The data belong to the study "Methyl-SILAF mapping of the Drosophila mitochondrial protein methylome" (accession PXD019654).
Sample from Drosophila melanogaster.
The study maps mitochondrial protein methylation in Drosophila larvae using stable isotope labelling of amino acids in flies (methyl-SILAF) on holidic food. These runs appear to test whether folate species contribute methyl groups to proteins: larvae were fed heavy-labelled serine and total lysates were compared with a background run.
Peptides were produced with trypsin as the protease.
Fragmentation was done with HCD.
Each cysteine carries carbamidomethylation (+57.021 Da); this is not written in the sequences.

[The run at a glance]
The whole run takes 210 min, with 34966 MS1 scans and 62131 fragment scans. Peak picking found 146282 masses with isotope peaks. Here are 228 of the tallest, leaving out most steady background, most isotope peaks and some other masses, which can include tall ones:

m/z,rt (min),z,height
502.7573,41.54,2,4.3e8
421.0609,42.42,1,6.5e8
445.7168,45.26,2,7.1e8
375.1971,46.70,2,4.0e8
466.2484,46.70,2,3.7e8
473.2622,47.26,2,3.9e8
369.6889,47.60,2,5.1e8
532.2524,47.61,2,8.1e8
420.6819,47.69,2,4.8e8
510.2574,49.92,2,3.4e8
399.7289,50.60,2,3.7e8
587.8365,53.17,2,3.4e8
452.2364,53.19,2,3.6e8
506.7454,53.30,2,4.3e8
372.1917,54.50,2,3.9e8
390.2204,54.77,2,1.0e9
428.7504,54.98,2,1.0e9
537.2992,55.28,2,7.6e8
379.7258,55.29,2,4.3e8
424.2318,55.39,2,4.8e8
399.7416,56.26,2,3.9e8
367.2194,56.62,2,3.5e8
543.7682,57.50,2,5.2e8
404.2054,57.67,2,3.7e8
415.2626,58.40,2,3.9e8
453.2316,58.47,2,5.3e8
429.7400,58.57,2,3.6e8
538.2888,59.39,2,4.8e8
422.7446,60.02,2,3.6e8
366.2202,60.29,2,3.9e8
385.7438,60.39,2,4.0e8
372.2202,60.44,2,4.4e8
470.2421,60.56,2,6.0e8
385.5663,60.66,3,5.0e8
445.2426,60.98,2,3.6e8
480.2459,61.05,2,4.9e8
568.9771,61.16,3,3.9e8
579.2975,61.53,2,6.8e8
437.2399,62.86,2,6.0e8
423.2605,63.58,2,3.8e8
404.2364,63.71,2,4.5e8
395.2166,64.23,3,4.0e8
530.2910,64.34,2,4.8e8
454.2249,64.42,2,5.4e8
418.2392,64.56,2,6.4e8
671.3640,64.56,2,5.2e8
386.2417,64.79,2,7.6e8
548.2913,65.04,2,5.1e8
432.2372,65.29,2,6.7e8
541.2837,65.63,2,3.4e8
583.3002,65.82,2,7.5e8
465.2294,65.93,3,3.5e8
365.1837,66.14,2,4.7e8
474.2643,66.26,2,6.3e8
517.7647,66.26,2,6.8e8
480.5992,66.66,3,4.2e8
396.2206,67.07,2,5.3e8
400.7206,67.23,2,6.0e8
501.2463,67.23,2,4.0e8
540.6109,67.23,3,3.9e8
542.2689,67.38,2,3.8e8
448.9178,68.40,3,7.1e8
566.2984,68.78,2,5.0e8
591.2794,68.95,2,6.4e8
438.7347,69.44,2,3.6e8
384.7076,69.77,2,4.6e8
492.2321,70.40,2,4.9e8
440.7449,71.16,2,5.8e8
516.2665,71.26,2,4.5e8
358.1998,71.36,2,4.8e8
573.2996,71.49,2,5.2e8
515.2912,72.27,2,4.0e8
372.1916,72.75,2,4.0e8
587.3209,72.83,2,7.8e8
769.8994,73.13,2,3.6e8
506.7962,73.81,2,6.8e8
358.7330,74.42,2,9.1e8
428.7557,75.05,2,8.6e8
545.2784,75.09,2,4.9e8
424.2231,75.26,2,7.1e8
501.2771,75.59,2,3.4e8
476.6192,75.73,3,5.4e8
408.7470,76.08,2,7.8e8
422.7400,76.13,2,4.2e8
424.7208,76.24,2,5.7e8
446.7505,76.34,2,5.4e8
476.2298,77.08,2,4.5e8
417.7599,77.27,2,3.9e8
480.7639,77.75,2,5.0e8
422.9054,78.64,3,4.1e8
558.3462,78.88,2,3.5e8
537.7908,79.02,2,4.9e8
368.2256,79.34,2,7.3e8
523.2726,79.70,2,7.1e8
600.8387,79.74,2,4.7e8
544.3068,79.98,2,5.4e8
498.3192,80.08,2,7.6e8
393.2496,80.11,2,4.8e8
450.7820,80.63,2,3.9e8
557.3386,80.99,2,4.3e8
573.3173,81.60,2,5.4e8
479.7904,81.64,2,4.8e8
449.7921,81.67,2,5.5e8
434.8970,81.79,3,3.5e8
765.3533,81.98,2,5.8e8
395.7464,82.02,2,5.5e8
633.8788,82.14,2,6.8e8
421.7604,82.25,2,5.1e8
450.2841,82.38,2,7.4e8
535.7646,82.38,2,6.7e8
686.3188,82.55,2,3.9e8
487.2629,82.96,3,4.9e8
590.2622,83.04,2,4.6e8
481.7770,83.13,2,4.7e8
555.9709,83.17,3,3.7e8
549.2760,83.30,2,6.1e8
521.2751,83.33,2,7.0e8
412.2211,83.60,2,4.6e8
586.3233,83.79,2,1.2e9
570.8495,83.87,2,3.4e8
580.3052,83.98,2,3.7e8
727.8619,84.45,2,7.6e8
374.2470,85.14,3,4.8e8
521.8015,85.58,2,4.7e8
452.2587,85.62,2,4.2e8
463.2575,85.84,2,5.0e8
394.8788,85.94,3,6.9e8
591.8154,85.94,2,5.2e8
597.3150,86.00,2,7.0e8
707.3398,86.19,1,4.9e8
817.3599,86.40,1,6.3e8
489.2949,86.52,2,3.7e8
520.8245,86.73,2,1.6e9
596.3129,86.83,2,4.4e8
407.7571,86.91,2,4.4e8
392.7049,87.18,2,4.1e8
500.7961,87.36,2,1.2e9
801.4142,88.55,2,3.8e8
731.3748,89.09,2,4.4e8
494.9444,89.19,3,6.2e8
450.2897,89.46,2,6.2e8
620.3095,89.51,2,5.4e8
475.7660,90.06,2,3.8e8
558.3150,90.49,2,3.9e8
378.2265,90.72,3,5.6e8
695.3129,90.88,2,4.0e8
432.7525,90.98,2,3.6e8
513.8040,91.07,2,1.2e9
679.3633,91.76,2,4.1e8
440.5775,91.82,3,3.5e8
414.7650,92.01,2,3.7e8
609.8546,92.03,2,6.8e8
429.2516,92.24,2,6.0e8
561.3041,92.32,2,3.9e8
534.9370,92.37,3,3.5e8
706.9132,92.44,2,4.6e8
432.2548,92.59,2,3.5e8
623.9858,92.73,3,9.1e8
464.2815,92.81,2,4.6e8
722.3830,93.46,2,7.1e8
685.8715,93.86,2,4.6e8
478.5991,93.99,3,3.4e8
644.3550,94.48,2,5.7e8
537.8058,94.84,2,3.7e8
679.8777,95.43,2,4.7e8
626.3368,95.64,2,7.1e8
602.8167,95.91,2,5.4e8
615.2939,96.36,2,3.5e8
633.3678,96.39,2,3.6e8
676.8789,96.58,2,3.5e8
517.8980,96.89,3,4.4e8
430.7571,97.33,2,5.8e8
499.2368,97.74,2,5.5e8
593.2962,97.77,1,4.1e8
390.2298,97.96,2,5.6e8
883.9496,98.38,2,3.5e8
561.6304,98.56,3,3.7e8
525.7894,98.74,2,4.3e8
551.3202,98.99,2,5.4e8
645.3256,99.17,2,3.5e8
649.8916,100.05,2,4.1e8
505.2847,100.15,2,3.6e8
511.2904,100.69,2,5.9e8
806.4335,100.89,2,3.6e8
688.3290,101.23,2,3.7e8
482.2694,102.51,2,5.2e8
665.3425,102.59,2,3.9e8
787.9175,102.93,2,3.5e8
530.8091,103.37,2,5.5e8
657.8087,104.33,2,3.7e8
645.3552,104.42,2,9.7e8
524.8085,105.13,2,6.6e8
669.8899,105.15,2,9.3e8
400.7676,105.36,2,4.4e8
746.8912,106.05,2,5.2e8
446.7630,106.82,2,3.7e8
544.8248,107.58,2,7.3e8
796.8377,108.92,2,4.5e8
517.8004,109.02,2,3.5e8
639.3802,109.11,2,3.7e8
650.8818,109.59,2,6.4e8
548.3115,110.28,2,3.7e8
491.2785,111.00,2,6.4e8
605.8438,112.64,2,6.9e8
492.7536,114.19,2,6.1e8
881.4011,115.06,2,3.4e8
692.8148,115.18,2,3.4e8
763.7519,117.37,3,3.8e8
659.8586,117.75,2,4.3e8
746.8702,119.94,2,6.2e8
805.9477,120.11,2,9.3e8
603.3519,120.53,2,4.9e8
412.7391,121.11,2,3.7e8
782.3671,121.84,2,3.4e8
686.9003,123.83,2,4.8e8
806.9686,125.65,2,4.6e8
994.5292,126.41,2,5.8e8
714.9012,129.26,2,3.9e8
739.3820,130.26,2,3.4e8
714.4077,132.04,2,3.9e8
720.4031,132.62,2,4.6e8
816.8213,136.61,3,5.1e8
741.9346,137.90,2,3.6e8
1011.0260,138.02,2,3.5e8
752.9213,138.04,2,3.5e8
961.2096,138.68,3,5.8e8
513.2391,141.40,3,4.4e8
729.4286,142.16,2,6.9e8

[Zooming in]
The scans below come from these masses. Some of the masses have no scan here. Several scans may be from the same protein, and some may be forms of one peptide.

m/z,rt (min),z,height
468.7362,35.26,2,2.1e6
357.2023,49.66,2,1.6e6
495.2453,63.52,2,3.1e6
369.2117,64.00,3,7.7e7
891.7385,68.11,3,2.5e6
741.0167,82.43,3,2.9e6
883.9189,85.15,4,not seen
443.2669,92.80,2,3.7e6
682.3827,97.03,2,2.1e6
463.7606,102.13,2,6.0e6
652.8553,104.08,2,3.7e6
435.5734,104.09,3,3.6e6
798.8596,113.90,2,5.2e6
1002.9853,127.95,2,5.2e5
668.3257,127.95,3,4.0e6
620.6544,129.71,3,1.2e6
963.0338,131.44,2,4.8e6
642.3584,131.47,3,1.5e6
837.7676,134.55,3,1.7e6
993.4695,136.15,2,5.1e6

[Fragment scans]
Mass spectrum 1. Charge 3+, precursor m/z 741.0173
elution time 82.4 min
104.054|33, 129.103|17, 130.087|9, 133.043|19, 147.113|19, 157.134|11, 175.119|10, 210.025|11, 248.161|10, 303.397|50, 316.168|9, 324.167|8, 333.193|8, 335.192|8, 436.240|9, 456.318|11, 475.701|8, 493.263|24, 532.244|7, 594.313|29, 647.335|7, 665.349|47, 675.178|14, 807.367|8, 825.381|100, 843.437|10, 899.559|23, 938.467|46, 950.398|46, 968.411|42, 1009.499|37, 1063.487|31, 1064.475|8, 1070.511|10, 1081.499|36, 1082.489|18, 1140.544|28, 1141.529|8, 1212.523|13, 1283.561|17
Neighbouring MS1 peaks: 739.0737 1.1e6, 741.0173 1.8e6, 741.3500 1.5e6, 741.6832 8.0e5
Top candidate: SVHQQDDGTIMAICATGTSTK [near certain]
Labelled peaks: imm. M (104.054), y1-H2O (129.103), y1-NH3 (130.087), imm. C(cam) (133.043), y1 (147.113), y2 (248.161), internal IMA (316.168), b3 (324.167), y3 (335.192), y4 (436.240), b9-H2O++ (475.701), y5 (493.263), b10-H2O++ (532.244), y6 (594.313), y7-H2O (647.335), y7 (665.349), y8-H2O (807.367), y8 (825.381), y9 (938.467), b9-H2O (950.398), b9 (968.411), y10 (1009.499), b10-H2O (1063.487), b10-NH3 (1064.475), b10 (1081.499), y11 (1140.544), b11 (1212.523), b12 (1283.561)

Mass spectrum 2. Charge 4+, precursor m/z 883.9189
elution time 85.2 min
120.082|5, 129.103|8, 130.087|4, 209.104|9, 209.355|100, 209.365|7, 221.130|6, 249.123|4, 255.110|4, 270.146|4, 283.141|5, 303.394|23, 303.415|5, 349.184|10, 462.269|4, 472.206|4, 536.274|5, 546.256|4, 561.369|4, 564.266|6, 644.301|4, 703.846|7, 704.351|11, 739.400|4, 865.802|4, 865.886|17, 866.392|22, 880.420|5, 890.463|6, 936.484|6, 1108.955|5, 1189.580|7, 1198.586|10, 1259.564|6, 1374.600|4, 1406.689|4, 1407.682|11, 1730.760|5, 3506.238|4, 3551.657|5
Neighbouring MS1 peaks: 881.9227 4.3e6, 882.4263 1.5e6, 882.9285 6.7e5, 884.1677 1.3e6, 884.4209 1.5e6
Top candidate: FTSEVPAKAEEIEGGASVPATSDNSSQDEHISSR [toss-up]
Labelled peaks: imm. F (120.082), a2 (221.130), b2 (249.123), internal PAT (270.146), y3 (349.184), y4 (462.269), internal PATSD (472.206), a5 (536.274), b5-H2O (546.256), b5 (564.266), y16++ (865.886), y16++ isotope (866.392), b11 (1189.580), y11 (1259.564), y12 (1374.600), y16 (1730.760)

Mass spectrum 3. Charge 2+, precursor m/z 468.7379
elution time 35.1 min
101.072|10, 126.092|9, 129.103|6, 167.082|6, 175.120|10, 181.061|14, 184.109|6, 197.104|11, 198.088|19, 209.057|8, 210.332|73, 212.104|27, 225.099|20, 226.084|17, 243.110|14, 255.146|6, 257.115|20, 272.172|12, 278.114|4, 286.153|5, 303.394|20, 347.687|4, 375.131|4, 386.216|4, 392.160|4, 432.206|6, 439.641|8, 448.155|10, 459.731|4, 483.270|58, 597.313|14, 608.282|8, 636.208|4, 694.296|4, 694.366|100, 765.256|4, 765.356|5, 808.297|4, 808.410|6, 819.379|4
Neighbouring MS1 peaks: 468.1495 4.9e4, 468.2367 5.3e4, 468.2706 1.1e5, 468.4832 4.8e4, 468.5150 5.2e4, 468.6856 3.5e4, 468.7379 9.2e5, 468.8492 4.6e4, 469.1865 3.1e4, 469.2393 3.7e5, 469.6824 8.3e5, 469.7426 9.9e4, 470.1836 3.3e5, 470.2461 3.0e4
Top candidate: QNPNPNPR [near certain]
Labelled peaks: a1 (101.072), y1 (175.120), internal NP-CO (184.109), internal NP (212.104), b2-H2O (225.099), b2-NH3 (226.084), b2 (243.110), y2-NH3 (255.146), y2 (272.172), y6++ (347.687), y3 (386.216), precursor-H2O++ (459.731), y4 (483.270), y5 (597.313), y6 (694.366), y7 (808.410)

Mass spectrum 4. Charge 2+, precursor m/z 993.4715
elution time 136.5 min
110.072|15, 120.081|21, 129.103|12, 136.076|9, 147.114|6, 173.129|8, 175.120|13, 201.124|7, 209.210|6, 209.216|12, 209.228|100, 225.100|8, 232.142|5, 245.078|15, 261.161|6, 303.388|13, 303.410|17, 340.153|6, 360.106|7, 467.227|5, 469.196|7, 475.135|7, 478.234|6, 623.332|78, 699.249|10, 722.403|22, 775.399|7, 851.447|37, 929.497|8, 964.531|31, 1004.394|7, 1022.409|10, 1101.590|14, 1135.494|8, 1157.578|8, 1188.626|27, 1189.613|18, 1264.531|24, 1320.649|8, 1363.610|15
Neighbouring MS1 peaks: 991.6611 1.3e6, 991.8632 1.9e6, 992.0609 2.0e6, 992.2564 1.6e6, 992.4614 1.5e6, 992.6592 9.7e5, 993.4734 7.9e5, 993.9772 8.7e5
Top candidate: (-17.03)-QLDEDDVSHIEVPFFGR [near certain]
Labelled peaks: imm. H (110.072), imm. F (120.081), y1 (175.120), internal SH (225.100), y2 (232.142), internal DE (245.078), b3 (340.153), internal DED (360.106), internal SHIE (467.227), b4 (469.196), internal DEDD (475.135), y5 (623.332), b6 (699.249), y6 (722.403), y7 (851.447), y8 (964.531), b9-H2O (1004.394), b9 (1022.409), y9 (1101.590), b10 (1135.494), y10 (1188.626), b11 (1264.531), b12 (1363.610)

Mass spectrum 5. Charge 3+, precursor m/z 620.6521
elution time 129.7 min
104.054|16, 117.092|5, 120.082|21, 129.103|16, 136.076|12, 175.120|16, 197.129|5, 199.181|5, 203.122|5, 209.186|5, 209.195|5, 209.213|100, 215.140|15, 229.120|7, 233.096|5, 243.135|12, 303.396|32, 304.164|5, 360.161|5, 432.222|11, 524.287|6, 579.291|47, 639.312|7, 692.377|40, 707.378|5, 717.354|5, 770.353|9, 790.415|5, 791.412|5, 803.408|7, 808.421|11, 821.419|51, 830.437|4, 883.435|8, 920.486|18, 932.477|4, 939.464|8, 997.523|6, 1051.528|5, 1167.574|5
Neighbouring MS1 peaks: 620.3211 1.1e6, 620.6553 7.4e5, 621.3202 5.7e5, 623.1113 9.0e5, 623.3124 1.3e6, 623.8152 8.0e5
Top candidate: TKNSYLTMVEIFQER with an M+1 precursor [near certain]
Labelled peaks: imm. M (104.054), imm. F (120.082), imm. Y (136.076), y1 (175.120), internal LT-H2O (197.129), internal LT (215.140), internal VE (229.120), internal TM (233.096), internal EI (243.135), y2 (304.164), internal MVE (360.161), y3 (432.222), y4 (579.291), y5 (692.377), b6 (707.378), b7-H2O (790.415), b7-H2O isotope (791.412), y6-H2O (803.408), b7 (808.421), y6 (821.419), y7 (920.486), b8 (939.464), y8 (1051.528), b10 (1167.574)

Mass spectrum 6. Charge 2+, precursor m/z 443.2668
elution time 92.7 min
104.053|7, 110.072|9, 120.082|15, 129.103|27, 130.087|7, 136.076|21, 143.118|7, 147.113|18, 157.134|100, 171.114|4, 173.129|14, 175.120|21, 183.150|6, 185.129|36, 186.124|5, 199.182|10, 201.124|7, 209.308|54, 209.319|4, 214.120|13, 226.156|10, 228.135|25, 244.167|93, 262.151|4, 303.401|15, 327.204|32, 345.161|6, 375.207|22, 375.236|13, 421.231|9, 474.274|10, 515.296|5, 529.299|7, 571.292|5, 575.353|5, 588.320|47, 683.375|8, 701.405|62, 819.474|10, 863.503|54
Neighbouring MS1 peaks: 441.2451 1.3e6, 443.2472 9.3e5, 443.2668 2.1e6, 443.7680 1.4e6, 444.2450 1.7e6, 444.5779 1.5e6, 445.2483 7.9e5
Top candidate: ALINVMPK [near certain]
Labelled peaks: imm. M (104.053), y1-H2O (129.103), y1-NH3 (130.087), y1 (147.113), a2 (157.134), b2 (185.129), internal NV-CO (186.124), internal NV (214.120), y2-H2O (226.156), internal IN (228.135), y2 (244.167), internal INV (327.204), internal NVM (345.161), y3 (375.207), y4 (474.274), y5-NH3 (571.292), y5 (588.320), y6 (701.405)

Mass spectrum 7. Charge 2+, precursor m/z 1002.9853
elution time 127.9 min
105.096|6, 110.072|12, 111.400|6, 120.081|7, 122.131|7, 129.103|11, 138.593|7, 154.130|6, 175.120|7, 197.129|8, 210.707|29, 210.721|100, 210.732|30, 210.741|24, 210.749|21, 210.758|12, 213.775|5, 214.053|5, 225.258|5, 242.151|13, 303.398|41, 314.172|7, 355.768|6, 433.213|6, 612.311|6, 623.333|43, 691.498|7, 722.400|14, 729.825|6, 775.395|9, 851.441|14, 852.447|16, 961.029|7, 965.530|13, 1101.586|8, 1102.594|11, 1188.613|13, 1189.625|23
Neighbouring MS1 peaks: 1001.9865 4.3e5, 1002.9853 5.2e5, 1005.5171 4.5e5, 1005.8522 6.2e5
Top candidate: QLDEDDVSHIEVPFFGR with an M+2 precursor [very likely]
Labelled peaks: imm. H (110.072), imm. F (120.081), y1 (175.120), b2 (242.151), y5 (623.333), y6 (722.400), y7 (851.441), y7 isotope (852.447), y9 (1101.586), y9 isotope (1102.594), y10 (1188.613), y10 isotope (1189.625)

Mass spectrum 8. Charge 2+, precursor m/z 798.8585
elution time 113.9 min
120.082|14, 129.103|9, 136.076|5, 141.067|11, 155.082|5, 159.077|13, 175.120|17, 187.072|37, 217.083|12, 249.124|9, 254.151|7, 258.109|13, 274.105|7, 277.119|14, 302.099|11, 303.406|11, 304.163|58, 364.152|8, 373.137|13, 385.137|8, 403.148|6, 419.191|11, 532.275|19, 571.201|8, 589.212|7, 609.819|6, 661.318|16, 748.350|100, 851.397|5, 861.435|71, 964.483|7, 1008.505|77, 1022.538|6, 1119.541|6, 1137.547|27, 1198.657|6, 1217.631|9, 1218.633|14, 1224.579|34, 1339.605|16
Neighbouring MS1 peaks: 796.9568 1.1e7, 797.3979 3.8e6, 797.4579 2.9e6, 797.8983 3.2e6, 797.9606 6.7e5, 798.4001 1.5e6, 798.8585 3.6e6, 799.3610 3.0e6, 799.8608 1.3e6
Top candidate: ADADSEFLSELDER [near certain]
Labelled peaks: imm. F (120.082), a2 (159.077), y1 (175.120), b2 (187.072), internal SE (217.083), internal EF-CO (249.124), b3 (258.109), internal ADS (274.105), internal EF (277.119), internal DAD (302.099), y2 (304.163), internal SEF (364.152), b4 (373.137), internal ADSE (403.148), y3 (419.191), y4 (532.275), b6-H2O (571.201), b6 (589.212), y5 (661.318), y6 (748.350), y7 (861.435), y8 (1008.505), y9-H2O (1119.541), y9 (1137.547), y10 (1224.579), y11 (1339.605)

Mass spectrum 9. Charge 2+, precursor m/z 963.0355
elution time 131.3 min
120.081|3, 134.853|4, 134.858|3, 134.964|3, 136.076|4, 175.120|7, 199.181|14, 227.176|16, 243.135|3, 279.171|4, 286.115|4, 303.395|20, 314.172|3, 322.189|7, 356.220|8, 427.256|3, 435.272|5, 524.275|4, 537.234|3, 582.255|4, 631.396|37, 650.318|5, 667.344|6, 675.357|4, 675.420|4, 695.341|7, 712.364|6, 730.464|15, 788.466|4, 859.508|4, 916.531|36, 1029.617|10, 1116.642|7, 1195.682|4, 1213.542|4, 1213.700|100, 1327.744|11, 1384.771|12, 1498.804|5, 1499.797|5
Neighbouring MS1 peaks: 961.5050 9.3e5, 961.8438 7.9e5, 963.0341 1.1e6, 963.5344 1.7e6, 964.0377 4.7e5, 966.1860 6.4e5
Top candidate: LLEANGNPSIGEVPVLFR [near certain]
Labelled peaks: imm. F (120.081), y1 (175.120), a2 (199.181), b2 (227.176), internal LE (243.135), internal NGN (286.115), internal LEA (314.172), y2 (322.189), b3 (356.220), b4 (427.256), y3 (435.272), b5-NH3 (524.275), y5 (631.396), b7-NH3 (695.341), b7 (712.364), y6 (730.464), y7 (859.508), y8 (916.531), y9 (1029.617), y10 (1116.642), y11-H2O (1195.682), y11 (1213.700), y12 (1327.744), y13 (1384.771), y14 (1498.804), y14 isotope (1499.797)

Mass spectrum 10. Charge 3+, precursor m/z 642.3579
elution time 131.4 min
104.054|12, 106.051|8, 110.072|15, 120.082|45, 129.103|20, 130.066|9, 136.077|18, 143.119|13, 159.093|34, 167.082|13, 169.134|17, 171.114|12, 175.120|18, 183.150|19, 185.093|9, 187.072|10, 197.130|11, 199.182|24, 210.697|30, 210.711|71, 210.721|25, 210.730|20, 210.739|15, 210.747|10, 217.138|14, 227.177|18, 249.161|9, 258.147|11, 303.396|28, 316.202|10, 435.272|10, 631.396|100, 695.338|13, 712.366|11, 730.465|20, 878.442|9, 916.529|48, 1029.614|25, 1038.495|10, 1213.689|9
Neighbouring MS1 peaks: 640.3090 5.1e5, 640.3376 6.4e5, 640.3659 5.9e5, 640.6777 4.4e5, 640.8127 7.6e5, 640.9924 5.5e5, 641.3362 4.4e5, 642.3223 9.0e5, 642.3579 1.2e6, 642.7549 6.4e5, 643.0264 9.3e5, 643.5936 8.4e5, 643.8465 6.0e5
Same neutral mass as scan 9, in a different charge state and at about the same time. Shared peaks include that scan's b7, y1, y3, y5, y6, y8, y9 and y11.
Top candidate: LLEANGNPSIGEVPVLFR [very likely]
Labelled peaks: imm. F (120.082), internal IG-CO (143.119), internal PS-H2O (167.082), internal VP-CO (169.134), internal IG (171.114), y1 (175.120), internal PS (185.093), internal GE (187.072), internal VP (197.130), a2 (199.182), b2 (227.177), internal SIG (258.147), y5++ (316.202), y3 (435.272), y5 (631.396), b7-NH3 (695.338), b7 (712.366), y6 (730.465), b9-H2O (878.442), y8 (916.529), y9 (1029.614), y11 (1213.689)

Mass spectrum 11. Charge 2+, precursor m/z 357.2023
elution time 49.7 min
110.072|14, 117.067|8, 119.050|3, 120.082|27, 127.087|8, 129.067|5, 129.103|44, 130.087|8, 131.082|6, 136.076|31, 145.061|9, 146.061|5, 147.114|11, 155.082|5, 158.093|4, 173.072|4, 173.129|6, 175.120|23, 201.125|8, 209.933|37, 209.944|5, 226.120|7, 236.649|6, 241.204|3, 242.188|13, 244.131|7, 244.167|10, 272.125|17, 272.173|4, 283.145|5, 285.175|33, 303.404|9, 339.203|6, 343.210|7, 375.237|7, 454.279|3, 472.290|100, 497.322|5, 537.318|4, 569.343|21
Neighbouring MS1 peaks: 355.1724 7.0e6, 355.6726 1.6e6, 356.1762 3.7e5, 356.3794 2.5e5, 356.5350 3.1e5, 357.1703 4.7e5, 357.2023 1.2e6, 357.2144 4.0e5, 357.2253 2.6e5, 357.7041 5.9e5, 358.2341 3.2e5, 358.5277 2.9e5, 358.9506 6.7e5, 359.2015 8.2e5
Top candidate: SGPPSIR [very likely]
Labelled peaks: a2 (117.067), b2 (145.061), y1-NH3 (158.093), y1 (175.120), y4++ (236.649), y5++ (285.175), y3 (375.237), y4-H2O (454.279), y4 (472.290), y5 (569.343)

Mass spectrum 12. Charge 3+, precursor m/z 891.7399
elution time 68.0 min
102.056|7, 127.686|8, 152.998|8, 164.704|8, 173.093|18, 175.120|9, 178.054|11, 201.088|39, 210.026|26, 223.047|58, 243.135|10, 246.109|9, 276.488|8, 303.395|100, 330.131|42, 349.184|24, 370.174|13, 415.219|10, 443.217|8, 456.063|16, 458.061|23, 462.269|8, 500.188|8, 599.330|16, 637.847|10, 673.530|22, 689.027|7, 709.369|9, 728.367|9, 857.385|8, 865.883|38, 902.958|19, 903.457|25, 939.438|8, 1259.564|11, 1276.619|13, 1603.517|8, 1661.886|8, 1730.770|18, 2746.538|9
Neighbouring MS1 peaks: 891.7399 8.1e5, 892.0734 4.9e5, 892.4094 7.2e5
Top candidate: AEEIEGGASVPATSDNSSQDEHISSR [very likely]
Labelled peaks: imm. E (102.056), a2 (173.093), y1 (175.120), b2 (201.088), b3 (330.131), y3 (349.184), a4 (415.219), b4 (443.217), y4 (462.269), y5 (599.330), y6 (728.367), y16++ (865.883), y11 (1259.564), y16 (1730.770)

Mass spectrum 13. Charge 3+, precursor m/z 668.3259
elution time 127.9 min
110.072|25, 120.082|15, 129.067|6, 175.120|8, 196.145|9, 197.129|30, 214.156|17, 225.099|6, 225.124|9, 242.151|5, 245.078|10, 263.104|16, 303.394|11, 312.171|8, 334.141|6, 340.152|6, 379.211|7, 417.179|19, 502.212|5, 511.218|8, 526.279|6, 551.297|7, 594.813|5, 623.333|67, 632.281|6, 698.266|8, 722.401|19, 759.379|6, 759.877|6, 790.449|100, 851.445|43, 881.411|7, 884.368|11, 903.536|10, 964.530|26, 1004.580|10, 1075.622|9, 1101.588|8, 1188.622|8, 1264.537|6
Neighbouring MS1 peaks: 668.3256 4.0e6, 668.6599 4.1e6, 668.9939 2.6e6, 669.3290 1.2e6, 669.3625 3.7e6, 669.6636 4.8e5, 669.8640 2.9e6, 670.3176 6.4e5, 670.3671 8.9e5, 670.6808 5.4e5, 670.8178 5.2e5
Against scan 4, this peptide measures about 17.03 Da heavier. Recurring here: that scan's y1, y5, y6, y7, y8, y9 and y10.
Top candidate: QLDEDDVSHIEVPFFGR [near certain]
Labelled peaks: imm. H (110.072), imm. F (120.082), y1 (175.120), internal VP (197.129), a2 (214.156), internal SH (225.099), b2-NH3 (225.124), b2 (242.151), internal DE (245.078), y5++ (312.171), b3-NH3 (340.152), y3 (379.211), b9-H2O++ (511.218), y4 (526.279), y9++ (551.297), y10++ (594.813), y5 (623.333), b11-H2O++ (632.281), b6-H2O (698.266), y6 (722.401), y13++ (759.379), y13++ isotope (759.877), y7 (851.445), y15++ (881.411), b8-H2O (884.368), y8 (964.530), y9 (1101.588), y10 (1188.622), b11-NH3 (1264.537)

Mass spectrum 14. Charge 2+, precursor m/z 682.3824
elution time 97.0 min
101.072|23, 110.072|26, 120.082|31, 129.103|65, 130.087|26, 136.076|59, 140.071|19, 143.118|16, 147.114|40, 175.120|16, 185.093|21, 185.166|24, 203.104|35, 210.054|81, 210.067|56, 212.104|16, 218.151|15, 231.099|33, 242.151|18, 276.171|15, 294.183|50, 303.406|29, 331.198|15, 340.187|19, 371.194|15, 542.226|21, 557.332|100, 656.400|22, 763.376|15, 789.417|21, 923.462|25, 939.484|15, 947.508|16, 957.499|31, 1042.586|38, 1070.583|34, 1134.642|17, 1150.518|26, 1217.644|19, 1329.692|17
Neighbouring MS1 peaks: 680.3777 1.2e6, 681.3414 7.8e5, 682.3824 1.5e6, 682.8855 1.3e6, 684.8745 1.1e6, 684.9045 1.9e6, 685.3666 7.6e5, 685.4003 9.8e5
Top candidate: QTYTTLVPIEAK [very likely]
Labelled peaks: a1 (101.072), y1-H2O (129.103), y1-NH3 (130.087), imm. Y (136.076), y1 (147.114), b2-H2O (212.104), y2 (218.151), internal PIE (340.187), y5 (557.332), y6 (656.400), b7-H2O (789.417), y10 (1134.642), b11 (1217.644)

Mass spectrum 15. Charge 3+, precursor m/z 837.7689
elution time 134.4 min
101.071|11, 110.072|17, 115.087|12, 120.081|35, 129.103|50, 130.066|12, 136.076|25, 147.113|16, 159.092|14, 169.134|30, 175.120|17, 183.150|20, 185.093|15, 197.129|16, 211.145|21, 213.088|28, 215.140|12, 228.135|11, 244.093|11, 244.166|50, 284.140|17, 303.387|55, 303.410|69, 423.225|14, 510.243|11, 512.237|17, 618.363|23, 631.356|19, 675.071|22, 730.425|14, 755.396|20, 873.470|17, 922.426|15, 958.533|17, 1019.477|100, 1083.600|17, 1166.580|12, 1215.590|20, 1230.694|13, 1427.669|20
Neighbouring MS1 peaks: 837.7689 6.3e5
Top candidate: FKNLSPWPLPDPVPDDTLEMAK with an M+1 precursor [very likely]
Labelled peaks: imm. F (120.081), y1-H2O (129.103), y1 (147.113), imm. W (159.092), internal PLPD (423.225), y9++ (510.243), b7 (873.470), y8 (922.426), y9 (1019.477), b9 (1083.600), y11 (1215.590), y13 (1427.669)

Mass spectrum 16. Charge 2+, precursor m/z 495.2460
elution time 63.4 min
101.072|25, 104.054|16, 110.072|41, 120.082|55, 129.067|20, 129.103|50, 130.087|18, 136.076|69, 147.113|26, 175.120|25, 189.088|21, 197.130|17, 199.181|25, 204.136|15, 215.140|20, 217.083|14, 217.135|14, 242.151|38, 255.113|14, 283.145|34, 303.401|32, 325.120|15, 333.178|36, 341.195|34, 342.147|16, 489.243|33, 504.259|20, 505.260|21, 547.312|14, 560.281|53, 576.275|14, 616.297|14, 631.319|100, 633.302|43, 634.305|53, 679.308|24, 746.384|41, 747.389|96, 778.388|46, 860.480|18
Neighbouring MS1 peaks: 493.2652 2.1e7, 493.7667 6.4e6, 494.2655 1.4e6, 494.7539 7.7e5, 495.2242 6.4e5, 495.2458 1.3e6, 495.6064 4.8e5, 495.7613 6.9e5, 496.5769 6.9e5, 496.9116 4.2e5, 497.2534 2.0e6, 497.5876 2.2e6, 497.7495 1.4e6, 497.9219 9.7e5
Top candidate: NPFAAAQDR [near certain]
Labelled peaks: imm. Q (101.072), imm. F (120.082), y1 (175.120), b3-NH3 (342.147), y4 (489.243), y5 (560.281), y6 (631.319), y7 (778.388)

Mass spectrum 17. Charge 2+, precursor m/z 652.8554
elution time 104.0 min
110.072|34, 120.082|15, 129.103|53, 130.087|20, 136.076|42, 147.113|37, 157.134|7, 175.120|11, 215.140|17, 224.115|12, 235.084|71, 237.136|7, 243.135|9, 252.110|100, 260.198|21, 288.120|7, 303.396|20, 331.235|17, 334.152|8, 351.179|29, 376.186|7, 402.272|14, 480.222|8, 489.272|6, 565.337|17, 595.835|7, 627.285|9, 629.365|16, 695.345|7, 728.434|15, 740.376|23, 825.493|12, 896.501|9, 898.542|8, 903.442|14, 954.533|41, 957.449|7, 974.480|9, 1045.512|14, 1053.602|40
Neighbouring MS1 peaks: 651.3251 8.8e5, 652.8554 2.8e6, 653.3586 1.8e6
Top candidate: NHVEFIYAALK [near certain]
Labelled peaks: imm. H (110.072), imm. F (120.082), y1-H2O (129.103), y1-NH3 (130.087), imm. Y (136.076), y1 (147.113), a2 (224.115), b2-NH3 (235.084), internal HV (237.136), b2 (252.110), y2 (260.198), y3 (331.235), b3-NH3 (334.152), b3 (351.179), internal VEF (376.186), y4 (402.272), b4 (480.222), internal VEFI (489.272), y5 (565.337), y10++ (595.835), b5 (627.285), b6 (740.376), y7 (825.493), b7 (903.442), y8 (954.533), b8-NH3 (957.449), b8 (974.480), b9 (1045.512), y9 (1053.602)

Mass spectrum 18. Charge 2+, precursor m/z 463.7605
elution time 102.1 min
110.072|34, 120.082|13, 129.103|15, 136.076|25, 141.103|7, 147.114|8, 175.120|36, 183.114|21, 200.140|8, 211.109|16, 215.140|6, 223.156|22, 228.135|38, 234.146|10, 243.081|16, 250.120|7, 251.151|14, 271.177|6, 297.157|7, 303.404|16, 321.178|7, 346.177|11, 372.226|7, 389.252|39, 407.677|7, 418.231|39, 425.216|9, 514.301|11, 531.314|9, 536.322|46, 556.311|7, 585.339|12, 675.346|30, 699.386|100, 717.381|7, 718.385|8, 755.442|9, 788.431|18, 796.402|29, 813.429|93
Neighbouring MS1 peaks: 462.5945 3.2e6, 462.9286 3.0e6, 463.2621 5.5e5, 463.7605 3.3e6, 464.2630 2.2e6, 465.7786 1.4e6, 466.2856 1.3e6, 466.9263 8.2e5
Top candidate: INYFTLR [near certain]
Labelled peaks: imm. F (120.082), imm. Y (136.076), y1 (175.120), a2 (200.140), b2-NH3 (211.109), internal TL (215.140), b2 (228.135), y2-NH3 (271.177), y3-NH3 (372.226), y3 (389.252), y4 (536.322), y5 (699.386), y6-NH3 (796.402), y6 (813.429)

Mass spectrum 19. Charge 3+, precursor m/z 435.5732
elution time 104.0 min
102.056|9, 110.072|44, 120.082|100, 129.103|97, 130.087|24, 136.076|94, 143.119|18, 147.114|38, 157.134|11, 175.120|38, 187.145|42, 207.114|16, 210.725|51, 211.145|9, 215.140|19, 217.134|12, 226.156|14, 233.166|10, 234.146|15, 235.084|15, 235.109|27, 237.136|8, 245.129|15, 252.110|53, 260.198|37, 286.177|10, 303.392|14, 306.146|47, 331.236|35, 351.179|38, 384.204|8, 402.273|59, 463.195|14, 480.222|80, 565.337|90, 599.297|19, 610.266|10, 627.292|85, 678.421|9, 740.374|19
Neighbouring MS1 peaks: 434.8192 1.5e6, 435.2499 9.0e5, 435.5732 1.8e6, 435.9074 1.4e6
The same neutral mass as scan 17, at another charge and at about the same time. The peaks in common include that scan's b4, b5, b6, y1, y2, y3, y4 and y5.
Top candidate: NHVEFIYAALK [near certain]
Labelled peaks: imm. E (102.056), imm. H (110.072), imm. F (120.082), y1-H2O (129.103), y1-NH3 (130.087), imm. Y (136.076), y1 (147.114), internal YA-CO (207.114), b2-NH3 (235.084), internal YA (235.109), internal HV (237.136), b2 (252.110), y2 (260.198), internal YAA (306.146), y3 (331.236), b3 (351.179), y4 (402.273), b4-NH3 (463.195), b4 (480.222), y5 (565.337), a5 (599.297), b5-NH3 (610.266), b5 (627.292), y6 (678.421), b6 (740.374)

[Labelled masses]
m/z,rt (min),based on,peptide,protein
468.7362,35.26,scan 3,QNPNPNPR,ECSIT
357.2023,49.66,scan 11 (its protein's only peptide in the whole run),SGPPSIR,Coq10 (rests on one peptide)
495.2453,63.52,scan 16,NPFAAAQDR,ECSIT
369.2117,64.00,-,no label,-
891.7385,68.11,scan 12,AEEIEGGASVPATSDNSSQDEHISSR,ECSIT
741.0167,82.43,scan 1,SVHQQDDGTIMAICATGTSTK,ECSIT
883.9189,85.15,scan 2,FTSEVPAKAEEIEGGASVPATSDNSSQDEHISSR (uncertain),"ECSIT, if the peptide is right"
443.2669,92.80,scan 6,ALINVMPK,ECSIT
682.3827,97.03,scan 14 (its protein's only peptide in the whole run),QTYTTLVPIEAK,Npc2g (rests on one peptide)
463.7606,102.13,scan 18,INYFTLR,ECSIT
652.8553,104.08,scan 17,NHVEFIYAALK,ECSIT
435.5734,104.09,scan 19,NHVEFIYAALK,ECSIT
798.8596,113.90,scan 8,ADADSEFLSELDER,ECSIT
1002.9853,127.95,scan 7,QLDEDDVSHIEVPFFGR with an M+2 precursor,ECSIT
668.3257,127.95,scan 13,QLDEDDVSHIEVPFFGR,ECSIT
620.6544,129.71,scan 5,TKNSYLTMVEIFQER with an M+1 precursor,ECSIT
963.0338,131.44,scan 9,LLEANGNPSIGEVPVLFR,ECSIT
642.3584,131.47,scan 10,LLEANGNPSIGEVPVLFR,ECSIT
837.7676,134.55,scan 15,FKNLSPWPLPDPVPDDTLEMAK with an M+1 precursor,ECSIT
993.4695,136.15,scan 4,(-17.03)-QLDEDDVSHIEVPFFGR,ECSIT

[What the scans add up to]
- Scans 1, 3, 4, 5, 6, 7, 8, 9, 10, 12, 13, 15, 16, 17, 18 and 19: 12 peptides of Evolutionarily conserved signaling intermediate in Toll pathway, mitochondrial (ECSIT, Q9U6M0). These scans cover residues 35-42, 56-79, 85-95, 111-118, 187-208, 276-313, 327-347, 356-373 and 382-407 of its 409 residues. Scan 2 may belong here too.